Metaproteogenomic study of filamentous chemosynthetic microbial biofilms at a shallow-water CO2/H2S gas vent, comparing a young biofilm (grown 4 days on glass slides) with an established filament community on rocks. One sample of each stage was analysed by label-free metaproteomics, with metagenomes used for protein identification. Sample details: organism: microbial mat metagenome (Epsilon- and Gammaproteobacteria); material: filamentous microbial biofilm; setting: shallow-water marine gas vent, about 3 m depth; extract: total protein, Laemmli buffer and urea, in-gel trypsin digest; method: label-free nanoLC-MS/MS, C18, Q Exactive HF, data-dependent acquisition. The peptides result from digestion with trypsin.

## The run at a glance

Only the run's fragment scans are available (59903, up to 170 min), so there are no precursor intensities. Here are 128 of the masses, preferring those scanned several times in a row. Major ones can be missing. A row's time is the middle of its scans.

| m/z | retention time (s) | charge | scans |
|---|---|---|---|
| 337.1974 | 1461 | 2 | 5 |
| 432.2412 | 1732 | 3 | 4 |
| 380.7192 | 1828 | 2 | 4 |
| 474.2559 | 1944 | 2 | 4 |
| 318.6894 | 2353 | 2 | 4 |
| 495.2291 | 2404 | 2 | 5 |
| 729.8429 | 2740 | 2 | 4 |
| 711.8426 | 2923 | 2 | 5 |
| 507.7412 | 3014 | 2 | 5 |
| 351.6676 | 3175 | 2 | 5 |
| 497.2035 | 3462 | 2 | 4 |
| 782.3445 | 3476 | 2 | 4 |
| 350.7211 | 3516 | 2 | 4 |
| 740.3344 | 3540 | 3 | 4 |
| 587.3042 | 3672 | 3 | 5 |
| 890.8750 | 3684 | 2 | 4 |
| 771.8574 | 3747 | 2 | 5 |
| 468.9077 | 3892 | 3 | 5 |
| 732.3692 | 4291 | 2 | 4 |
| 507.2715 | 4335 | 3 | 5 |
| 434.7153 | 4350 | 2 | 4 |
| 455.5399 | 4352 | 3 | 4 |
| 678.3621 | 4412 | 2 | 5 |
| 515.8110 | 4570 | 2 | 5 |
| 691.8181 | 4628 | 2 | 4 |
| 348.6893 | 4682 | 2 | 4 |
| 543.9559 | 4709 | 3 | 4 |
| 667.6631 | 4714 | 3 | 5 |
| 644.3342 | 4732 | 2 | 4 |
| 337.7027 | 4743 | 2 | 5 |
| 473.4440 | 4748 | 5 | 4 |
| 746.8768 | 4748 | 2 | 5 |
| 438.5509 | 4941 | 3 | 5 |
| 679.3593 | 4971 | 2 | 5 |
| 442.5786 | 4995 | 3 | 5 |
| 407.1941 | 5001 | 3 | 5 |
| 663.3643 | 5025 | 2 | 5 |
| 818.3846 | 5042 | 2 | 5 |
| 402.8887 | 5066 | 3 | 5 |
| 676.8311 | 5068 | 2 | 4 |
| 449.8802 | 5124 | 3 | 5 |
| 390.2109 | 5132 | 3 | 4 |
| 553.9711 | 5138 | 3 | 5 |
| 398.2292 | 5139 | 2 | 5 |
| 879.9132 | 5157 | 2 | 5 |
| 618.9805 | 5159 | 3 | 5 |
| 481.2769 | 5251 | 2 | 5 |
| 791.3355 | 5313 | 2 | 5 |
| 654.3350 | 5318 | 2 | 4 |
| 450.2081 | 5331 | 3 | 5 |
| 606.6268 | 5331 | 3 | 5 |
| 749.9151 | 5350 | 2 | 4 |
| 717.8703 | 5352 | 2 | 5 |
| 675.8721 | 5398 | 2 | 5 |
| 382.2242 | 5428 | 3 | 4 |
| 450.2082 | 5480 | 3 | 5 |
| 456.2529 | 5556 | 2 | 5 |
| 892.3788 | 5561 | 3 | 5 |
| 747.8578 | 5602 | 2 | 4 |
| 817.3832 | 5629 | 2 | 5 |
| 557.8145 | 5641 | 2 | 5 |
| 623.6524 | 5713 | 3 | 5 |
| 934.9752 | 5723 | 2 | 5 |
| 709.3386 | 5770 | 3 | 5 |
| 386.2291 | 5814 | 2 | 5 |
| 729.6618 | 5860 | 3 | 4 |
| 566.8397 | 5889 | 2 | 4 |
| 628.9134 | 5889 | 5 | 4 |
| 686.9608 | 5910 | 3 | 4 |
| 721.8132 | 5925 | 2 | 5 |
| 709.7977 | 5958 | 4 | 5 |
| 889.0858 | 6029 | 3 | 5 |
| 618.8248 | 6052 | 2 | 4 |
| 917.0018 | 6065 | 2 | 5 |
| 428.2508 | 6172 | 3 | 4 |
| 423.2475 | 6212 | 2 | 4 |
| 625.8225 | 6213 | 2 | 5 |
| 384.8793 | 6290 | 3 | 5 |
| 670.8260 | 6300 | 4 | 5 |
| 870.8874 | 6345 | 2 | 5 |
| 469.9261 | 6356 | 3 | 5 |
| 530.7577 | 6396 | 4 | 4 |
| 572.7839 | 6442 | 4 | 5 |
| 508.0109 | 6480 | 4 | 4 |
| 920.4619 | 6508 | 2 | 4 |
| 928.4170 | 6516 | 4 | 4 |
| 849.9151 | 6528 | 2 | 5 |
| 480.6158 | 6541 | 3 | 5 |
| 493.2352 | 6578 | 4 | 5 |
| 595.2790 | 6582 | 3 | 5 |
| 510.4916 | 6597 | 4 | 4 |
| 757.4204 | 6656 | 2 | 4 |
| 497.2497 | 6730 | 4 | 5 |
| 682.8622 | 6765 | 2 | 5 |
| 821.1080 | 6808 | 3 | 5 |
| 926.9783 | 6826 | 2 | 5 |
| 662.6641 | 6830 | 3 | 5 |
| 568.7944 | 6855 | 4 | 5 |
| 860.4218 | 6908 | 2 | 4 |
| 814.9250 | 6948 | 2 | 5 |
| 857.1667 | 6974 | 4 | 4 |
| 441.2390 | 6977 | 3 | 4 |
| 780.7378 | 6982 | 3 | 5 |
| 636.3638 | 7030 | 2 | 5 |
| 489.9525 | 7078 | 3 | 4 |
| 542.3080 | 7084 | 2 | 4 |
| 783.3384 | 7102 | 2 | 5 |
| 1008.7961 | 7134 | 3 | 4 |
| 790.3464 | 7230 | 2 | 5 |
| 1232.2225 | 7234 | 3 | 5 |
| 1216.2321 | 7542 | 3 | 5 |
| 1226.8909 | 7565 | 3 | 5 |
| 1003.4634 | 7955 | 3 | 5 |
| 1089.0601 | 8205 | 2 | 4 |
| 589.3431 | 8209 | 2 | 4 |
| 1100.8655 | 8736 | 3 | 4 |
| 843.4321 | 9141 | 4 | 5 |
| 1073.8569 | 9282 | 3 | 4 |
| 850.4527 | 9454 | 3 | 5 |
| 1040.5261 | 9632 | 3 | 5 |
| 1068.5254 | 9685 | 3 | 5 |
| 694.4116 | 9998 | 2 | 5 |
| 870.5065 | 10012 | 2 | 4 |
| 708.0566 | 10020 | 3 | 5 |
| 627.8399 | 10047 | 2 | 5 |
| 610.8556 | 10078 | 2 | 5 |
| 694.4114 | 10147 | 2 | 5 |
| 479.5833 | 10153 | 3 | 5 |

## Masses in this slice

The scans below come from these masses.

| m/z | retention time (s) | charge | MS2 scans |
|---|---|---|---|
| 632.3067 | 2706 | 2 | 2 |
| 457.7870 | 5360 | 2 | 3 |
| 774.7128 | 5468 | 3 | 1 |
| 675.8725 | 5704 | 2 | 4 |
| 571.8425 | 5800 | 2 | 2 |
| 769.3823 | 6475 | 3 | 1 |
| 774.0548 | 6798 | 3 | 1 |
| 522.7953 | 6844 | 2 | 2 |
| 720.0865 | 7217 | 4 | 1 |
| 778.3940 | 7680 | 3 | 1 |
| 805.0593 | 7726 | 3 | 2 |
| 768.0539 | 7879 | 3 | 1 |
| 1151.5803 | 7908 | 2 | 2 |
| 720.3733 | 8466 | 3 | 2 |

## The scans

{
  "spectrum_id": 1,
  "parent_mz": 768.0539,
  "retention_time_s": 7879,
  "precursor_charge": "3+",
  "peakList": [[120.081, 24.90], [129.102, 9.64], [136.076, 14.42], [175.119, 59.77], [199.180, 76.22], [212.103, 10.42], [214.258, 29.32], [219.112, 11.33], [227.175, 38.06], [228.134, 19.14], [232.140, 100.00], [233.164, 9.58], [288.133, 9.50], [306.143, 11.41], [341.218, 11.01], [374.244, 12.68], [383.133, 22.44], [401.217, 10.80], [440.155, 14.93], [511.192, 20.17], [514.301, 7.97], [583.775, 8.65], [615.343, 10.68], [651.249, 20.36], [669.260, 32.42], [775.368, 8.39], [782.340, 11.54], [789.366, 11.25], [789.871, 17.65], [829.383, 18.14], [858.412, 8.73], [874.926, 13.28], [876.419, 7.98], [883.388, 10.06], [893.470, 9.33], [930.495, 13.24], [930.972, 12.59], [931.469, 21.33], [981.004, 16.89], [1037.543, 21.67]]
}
Assignments:
ion	m/z
y1	175.119
y2	232.140
y3	383.133
y4	440.155
y5	511.192
y7	669.260
y8	782.340
y9	883.388
y16^2+	829.383
b2	227.175
b3	374.244
y7-H2O	651.249
b5-H2O	514.301
a2	199.180
internal-PN	212.103
internal-FA	219.112
internal-FAS-H2O	288.133
internal-FAS	306.143
immonium F	120.081
Candidates, best first:
#1 IIFASLPNPEHTVTIGTAGC[Trioxidation]GR (high, 90%)

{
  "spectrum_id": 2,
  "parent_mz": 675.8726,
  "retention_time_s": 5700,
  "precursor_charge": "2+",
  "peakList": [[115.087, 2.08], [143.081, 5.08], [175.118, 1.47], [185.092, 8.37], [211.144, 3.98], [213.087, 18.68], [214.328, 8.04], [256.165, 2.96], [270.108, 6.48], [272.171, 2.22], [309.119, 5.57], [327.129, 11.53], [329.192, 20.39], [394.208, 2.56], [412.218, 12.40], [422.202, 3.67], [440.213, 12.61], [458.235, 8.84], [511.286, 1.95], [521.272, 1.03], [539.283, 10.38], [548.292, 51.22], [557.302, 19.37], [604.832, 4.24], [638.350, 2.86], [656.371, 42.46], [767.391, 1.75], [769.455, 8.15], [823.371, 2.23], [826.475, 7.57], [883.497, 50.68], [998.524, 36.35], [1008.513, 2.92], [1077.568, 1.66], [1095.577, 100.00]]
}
Assignments:
ion	m/z
y1	175.118
y2	272.171
y3	329.192
y4	458.235
y5	557.302
y6	656.371
y7	769.455
y8	826.475
y9	883.497
y10	998.524
y11	1095.577
y11^2+	548.292
y12^2+	604.832
b2	143.081
b3	256.165
y11-H2O	1077.568
a2	115.087
internal-PN[Deamidated]-CO	185.092
internal-IP	211.144
internal-PN[Deamidated]	213.087
internal-PN[Deamidated]G	270.108
internal-PN[Deamidated]GG	327.129
internal-PN[Deamidated]GGI	440.213
internal-PN[Deamidated]GGIV	539.283
Candidates, best first:
#1 AAIPN[Deamidated]GGIVVEGPR (very high, 99%)

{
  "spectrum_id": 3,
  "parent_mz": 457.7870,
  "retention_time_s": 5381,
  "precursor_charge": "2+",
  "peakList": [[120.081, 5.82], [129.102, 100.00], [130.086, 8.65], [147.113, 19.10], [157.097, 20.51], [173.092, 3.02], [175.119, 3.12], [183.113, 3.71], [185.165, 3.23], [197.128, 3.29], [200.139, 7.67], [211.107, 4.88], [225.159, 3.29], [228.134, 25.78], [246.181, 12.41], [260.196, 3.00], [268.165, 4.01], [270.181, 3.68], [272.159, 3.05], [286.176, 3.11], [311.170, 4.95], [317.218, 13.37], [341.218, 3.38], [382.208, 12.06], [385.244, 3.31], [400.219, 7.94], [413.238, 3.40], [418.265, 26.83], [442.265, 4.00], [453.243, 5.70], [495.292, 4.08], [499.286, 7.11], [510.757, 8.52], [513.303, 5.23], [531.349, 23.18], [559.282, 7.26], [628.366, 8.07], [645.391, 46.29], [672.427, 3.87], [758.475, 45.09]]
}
Assignments:
ion	m/z
y1	147.113
y2	246.181
y3	317.218
y4	418.265
y5	531.349
y6	645.391
y7	758.475
b2	157.097
b3	270.181
y1-NH3	130.086
y6-NH3	628.366
a2	129.102
internal-TA	173.092
internal-LN-CO	200.139
internal-LN	228.134
internal-ITA-H2O	268.165
internal-TAV	272.159
internal-ITA	286.176
internal-LNI	341.218
internal-ITAV	385.244
internal-NITA	400.219
internal-LNIT	442.265
Candidates, best first:
#1 GVLNITAVK (very high, 99%)

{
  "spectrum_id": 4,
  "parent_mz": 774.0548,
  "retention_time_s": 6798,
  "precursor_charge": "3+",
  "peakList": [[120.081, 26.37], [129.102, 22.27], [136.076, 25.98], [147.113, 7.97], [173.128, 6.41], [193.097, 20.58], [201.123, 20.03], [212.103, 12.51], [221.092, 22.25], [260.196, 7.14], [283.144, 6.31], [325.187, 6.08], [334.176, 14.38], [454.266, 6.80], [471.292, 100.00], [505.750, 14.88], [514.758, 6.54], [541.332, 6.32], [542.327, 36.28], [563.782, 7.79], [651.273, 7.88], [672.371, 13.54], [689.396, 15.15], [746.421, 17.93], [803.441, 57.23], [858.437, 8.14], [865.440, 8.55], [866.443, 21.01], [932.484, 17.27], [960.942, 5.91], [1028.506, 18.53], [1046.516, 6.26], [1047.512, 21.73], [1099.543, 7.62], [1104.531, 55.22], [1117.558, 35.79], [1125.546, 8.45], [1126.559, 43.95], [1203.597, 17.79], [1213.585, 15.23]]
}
Assignments: none
Candidates, best first: no reliable match

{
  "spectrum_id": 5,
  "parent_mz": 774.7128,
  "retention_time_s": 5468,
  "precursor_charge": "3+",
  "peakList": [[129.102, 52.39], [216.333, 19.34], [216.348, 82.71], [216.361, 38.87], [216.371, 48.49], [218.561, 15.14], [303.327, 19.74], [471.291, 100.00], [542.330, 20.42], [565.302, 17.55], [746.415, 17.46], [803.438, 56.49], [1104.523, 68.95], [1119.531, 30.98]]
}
Assignments:
ion	m/z
y4	471.291
y5	542.330
y7	746.415
y8	803.438
y11	1104.523
b11	1119.531
y1-H2O	129.102
Candidates, best first:
#1 KIIDGM[Oxidation]GESTAVGDEGGFAPNLK (high, 90%)

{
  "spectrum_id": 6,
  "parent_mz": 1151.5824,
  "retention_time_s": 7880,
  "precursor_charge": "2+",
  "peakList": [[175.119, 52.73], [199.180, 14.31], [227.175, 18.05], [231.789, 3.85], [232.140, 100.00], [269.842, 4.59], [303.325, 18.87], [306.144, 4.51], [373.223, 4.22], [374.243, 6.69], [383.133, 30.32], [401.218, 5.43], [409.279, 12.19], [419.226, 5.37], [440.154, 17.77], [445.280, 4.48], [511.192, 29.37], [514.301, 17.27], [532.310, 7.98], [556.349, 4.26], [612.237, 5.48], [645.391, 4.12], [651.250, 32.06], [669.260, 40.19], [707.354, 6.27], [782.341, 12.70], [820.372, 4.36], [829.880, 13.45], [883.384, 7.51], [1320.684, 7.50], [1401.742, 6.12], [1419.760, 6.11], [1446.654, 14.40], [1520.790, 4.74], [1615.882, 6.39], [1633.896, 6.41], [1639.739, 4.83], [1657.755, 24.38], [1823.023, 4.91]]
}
The same neutral mass as scan 1, at another charge and at about the same time. The peaks in common include that scan's y1, y2, y3, y4, y5, y7, y8 and y9.
Assignments:
ion	m/z
y1	175.119
y2	232.140
y3	383.133
y4	440.154
y5	511.192
y6	612.237
y7	669.260
y8	782.341
y9	883.384
y14	1446.654
y16	1657.755
b2	227.175
b3	374.243
b4	445.280
b5	532.310
b6	645.391
b12	1320.684
b13	1419.760
b15	1633.896
y7-H2O	651.250
y16-H2O	1639.739
y16-H2O^2+	820.372
b5-H2O	514.301
b13-H2O	1401.742
b15-H2O	1615.882
a2	199.180
internal-FAS	306.144
internal-IFAS	419.226
Candidates, best first:
#1 IIFASLPNPEHTVTIGTAGC[Trioxidation]GR (high, 90%)

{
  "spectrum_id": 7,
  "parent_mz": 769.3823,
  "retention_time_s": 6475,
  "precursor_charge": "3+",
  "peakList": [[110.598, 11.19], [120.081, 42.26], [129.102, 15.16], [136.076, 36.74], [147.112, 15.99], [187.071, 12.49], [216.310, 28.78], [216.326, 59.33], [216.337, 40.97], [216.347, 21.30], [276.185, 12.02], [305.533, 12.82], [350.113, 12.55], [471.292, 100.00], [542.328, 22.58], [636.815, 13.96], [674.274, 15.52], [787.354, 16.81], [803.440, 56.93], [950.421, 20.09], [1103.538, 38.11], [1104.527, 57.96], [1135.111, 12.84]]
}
Against scan 5, the neutral mass is about 15.99 Da lighter. Recurring here: that scan's y4, y5, y8 and y11. Moved by the same mass: scan 5's b11 to 1103.538.
Assignments:
ion	m/z
y1	147.112
y4	471.292
y5	542.328
y8	803.440
y11	1104.527
b11	1103.538
y1-H2O	129.102
internal-GE	187.071
immonium F	120.081
Candidates, best first:
#1 KIIDGMGESTAVGDEGGFAPNLK (high, 90%)

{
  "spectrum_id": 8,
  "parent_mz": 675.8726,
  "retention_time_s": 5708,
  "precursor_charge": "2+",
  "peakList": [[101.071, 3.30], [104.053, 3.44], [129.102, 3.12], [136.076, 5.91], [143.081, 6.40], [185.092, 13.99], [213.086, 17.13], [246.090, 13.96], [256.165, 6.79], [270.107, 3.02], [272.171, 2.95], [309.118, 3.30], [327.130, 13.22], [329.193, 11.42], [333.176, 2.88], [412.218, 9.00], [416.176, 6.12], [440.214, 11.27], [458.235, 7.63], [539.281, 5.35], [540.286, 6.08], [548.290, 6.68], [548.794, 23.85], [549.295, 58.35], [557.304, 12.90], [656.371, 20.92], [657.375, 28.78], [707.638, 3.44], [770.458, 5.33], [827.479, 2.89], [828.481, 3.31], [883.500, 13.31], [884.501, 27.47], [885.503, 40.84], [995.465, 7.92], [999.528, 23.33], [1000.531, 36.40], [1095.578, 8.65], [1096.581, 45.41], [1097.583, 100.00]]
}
The same precursor as scan 2 and at about the same time. Shared peaks include scan 2's y2, y3, y4, y5, y6, y9, y11 and y11^2+.
Assignments:
ion	m/z
y2	272.171
y3	329.193
y4	458.235
y5	557.304
y6	656.371
y9	883.500
y11	1095.578
y11^2+	548.290
b2	143.081
b3	256.165
Candidates, best first:
#1 AAIPN[Deamidated]GGIVVEGPR (very high, 98%)

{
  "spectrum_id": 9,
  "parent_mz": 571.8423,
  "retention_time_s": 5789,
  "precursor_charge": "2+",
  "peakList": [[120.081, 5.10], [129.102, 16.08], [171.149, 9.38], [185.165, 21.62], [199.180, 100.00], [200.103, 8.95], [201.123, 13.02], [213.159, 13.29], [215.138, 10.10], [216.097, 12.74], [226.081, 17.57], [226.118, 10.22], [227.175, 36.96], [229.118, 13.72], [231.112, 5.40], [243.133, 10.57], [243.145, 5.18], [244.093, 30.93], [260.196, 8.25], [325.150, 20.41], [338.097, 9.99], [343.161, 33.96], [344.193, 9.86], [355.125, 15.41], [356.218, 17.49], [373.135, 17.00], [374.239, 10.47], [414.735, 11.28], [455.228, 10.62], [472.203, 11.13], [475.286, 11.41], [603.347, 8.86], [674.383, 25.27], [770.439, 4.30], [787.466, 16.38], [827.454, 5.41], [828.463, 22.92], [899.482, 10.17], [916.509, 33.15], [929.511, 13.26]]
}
Assignments:
ion	m/z
y2	260.196
y3	374.239
y4	475.286
y5	603.347
y6	674.383
y7	787.466
y8	916.509
b2	227.175
b3	356.218
y7-NH3	770.439
y8-NH3	899.482
a2	199.180
internal-AQ	200.103
internal-IE-CO	215.138
internal-TN	216.097
internal-IE	243.133
internal-NK	243.145
internal-TNK	344.193
Candidates, best first:
#1 LIEIAQTNKL (very high, 99%)

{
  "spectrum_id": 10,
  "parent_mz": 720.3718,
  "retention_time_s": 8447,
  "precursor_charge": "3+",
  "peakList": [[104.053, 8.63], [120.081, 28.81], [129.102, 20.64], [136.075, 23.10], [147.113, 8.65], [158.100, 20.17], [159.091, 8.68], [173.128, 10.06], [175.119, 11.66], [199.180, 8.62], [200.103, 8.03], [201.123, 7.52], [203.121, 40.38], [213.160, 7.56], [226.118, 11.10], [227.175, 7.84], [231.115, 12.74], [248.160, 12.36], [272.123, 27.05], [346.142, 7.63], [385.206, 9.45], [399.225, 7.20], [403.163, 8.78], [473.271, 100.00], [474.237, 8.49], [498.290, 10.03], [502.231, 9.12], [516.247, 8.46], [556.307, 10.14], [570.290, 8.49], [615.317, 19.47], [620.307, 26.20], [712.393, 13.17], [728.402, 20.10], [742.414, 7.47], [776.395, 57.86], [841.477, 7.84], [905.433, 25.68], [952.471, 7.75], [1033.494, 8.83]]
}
Assignments:
ion	m/z
y1	147.113
y2	248.160
y4	473.271
y5	620.307
y7	776.395
y8	905.433
y9	1033.494
b2	231.115
b3	346.142
b4	403.163
b5	502.231
b6	615.317
b7	728.402
b8	841.477
y1-H2O	129.102
y5-CH4SO	556.307
y7-CH4SO	712.393
a2	203.121
a5	474.237
internal-LL-CO	199.180
internal-AQ	200.103
internal-VL	213.160
internal-PQ	226.118
internal-LL	227.175
internal-VDG	272.123
internal-DGVL	385.206
internal-LVDA	399.225
immonium M	104.053
Candidates, best first:
#1 MVDGVLLLVDAQEGVM[Oxidation]PQTK (very high, 99%)

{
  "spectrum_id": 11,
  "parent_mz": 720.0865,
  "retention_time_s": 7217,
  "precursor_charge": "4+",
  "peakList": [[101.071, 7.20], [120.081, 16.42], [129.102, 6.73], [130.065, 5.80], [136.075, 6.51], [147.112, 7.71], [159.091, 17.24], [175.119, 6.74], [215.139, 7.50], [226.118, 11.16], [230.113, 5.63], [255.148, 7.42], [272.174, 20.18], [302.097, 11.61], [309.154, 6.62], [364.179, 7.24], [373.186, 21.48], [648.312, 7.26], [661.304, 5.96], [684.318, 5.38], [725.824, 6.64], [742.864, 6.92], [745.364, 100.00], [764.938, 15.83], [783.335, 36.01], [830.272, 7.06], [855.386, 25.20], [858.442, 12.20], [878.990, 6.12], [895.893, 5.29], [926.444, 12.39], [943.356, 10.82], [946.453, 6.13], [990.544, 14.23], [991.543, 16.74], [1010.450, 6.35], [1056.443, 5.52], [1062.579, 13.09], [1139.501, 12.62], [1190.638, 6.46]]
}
Assignments:
ion	m/z
y1	175.119
y2	272.174
y6	648.312
y7	745.364
y7^2+	373.186
y8	858.442
b6	684.318
b11^2+	661.304
b12^2+	725.824
b13^2+	783.335
b15^2+	895.893
b17^2+	1010.450
y2-NH3	255.148
y7-H2O^2+	364.179
internal-PQ	226.118
internal-QT	230.113
immonium Q	101.071
immonium F	120.081
Candidates, best first:
#1 ARS[Formyl]GHFM[Oxidation]ETFIEDPQTQLPGTSMPR (very low, 30%)

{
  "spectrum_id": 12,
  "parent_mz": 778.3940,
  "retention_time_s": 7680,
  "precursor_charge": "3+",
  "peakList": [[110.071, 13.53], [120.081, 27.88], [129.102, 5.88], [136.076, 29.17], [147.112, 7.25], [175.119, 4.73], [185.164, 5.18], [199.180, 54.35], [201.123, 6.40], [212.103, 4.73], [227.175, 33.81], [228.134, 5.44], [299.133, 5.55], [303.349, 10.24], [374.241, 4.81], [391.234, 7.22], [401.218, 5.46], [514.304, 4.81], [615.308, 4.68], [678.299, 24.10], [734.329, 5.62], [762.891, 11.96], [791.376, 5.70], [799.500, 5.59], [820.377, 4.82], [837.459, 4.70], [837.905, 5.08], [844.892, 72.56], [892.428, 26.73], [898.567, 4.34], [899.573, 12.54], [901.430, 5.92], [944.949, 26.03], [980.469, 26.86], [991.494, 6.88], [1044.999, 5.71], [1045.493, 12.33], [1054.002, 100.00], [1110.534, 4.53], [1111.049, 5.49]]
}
Relative to scan 6, the neutral mass is about 31.01 Da heavier. The peaks in common include that scan's b2, b3 and y1.
Assignments:
ion	m/z
y1	175.119
y7	678.299
y8	791.376
y9	892.428
y10	991.494
y12^2+	615.308
y16^2+	844.892
y17^2+	901.430
y18^2+	944.949
y19^2+	980.469
y20^2+	1054.002
y21^2+	1110.534
b2	227.175
b3	374.241
y20-H2O^2+	1044.999
y20-NH3^2+	1045.493
b5-H2O	514.304
b14-H2O^2+	762.891
a2	199.180
internal-SL	201.123
internal-PN	212.103
immonium H	110.071
immonium F	120.081
Candidates, best first:
#1 IIFASLPNPEHTVTIGTAGC[Carbamidomethyl]GR, carrying a sodium ion in place of a proton (+21.982 Da) at an undetermined site (high, 90%)

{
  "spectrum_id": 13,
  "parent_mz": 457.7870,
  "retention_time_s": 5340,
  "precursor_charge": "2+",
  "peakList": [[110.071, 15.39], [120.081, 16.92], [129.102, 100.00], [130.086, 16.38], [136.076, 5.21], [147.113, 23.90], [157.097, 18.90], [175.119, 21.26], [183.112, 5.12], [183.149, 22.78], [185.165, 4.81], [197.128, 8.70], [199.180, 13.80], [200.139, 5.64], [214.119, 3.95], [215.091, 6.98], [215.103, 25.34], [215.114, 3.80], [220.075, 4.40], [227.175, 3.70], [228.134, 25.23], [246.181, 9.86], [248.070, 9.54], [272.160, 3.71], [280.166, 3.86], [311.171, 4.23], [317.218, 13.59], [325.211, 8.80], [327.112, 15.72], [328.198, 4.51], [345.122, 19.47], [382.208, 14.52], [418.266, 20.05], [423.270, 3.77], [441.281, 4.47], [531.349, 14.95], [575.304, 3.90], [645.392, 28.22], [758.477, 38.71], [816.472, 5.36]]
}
The same precursor as scan 3. Shared peaks include that scan's b2, y1, y2, y3, y4, y5, y6 and y7.
Assignments:
ion	m/z
y1	147.113
y2	246.181
y3	317.218
y4	418.266
y5	531.349
y6	645.392
y7	758.477
b2	157.097
y1-NH3	130.086
a2	129.102
internal-LN-CO	200.139
internal-LN	228.134
internal-TAV	272.160
Candidates, best first:
#1 GVLNITAVK (very high, 99%)

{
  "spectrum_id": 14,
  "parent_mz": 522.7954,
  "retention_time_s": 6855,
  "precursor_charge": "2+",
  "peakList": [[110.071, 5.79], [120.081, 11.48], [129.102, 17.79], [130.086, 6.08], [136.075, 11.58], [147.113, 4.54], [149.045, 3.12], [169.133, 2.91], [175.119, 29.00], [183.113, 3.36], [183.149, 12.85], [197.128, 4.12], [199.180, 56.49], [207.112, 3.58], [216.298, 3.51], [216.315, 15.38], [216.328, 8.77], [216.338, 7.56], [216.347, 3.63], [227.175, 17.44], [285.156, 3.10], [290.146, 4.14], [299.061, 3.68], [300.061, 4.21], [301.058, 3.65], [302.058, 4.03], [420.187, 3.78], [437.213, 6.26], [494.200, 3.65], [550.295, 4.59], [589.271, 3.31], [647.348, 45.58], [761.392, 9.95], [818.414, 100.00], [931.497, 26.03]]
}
Assignments:
ion	m/z
y1	175.119
y2	290.146
y3	437.213
y4	550.295
y5	647.348
y6	761.392
y7	818.414
y8	931.497
b2	227.175
y3-NH3	420.187
a2	199.180
internal-LGN	285.156
immonium F	120.081
Candidates, best first:
#1 ILGNPLFDR (very high, 99%)

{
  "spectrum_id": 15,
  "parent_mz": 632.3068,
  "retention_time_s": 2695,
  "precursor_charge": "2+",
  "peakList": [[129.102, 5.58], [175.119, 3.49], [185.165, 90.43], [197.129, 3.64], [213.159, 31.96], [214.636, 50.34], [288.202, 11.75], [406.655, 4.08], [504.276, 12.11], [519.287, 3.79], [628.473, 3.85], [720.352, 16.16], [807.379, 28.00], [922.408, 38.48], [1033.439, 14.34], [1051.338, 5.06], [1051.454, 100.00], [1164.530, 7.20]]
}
Assignments:
ion	m/z
y1	175.119
y2	288.202
y4	504.276
y6	720.352
y7	807.379
y8	922.408
y9	1051.454
y10	1164.530
b2	213.159
y9-H2O	1033.439
a2	185.165
Candidates, best first:
#1 VIEDSSESEIR (very high, 99%)

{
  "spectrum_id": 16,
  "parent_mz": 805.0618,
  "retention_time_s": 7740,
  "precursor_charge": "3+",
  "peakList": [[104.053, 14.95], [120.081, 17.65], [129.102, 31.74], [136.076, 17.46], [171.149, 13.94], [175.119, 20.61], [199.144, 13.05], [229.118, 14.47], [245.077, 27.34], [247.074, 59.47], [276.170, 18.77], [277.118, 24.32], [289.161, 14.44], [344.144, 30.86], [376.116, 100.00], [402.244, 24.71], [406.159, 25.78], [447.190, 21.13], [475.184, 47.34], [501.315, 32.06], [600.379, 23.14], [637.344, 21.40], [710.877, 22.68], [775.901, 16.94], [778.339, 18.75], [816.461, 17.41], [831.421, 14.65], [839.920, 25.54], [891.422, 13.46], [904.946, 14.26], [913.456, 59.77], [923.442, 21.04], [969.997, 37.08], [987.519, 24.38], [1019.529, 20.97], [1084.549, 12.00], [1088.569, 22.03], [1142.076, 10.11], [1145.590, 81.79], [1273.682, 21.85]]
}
Assignments:
ion	m/z
y1	175.119
y2	289.161
y3	402.244
y4	501.315
y5	600.379
y7	816.461
y9	987.519
y10	1088.569
y11	1145.590
y12	1273.682
y12^2+	637.344
y13^2+	710.877
y15^2+	839.920
y16^2+	913.456
y17^2+	969.997
y18^2+	1019.529
b2	247.074
b3	376.116
b4	475.184
y16-NH3^2+	904.946
a4	447.190
internal-VV-CO	171.149
internal-VV	199.144
internal-EV	229.118
internal-DE	245.077
internal-FK	276.170
internal-FE	277.118
internal-DEV	344.144
internal-FEE	406.159
immonium M	104.053
immonium F	120.081
Candidates, best first:
#1 MDEVIFEEFKGTGNSEVVLNR (very high, 99%)

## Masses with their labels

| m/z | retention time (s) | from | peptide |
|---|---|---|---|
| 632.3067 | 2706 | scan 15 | VIEDSSESEIR |
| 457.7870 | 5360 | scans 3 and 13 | GVLNITAVK |
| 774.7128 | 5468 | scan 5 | KIIDGM[Oxidation]GESTAVGDEGGFAPNLK |
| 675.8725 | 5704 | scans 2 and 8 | AAIPN[Deamidated]GGIVVEGPR |
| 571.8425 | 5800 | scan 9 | LIEIAQTNKL |
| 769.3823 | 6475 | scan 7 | KIIDGMGESTAVGDEGGFAPNLK |
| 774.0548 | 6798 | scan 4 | unassigned |
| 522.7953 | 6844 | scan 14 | ILGNPLFDR |
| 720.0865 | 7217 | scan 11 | ARS[Formyl]GHFM[Oxidation]ETFIEDPQTQLPGTSMPR (only a guess) |
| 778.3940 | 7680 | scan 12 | IIFASLPNPEHTVTIGTAGC[Carbamidomethyl]GR plus a sodium ion in place of a proton (+21.982 Da), site not determined |
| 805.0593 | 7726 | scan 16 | MDEVIFEEFKGTGNSEVVLNR |
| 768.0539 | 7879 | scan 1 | IIFASLPNPEHTVTIGTAGC[Trioxidation]GR |
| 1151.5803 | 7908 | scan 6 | IIFASLPNPEHTVTIGTAGC[Trioxidation]GR |
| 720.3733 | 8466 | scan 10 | MVDGVLLLVDAQEGVM[Oxidation]PQTK |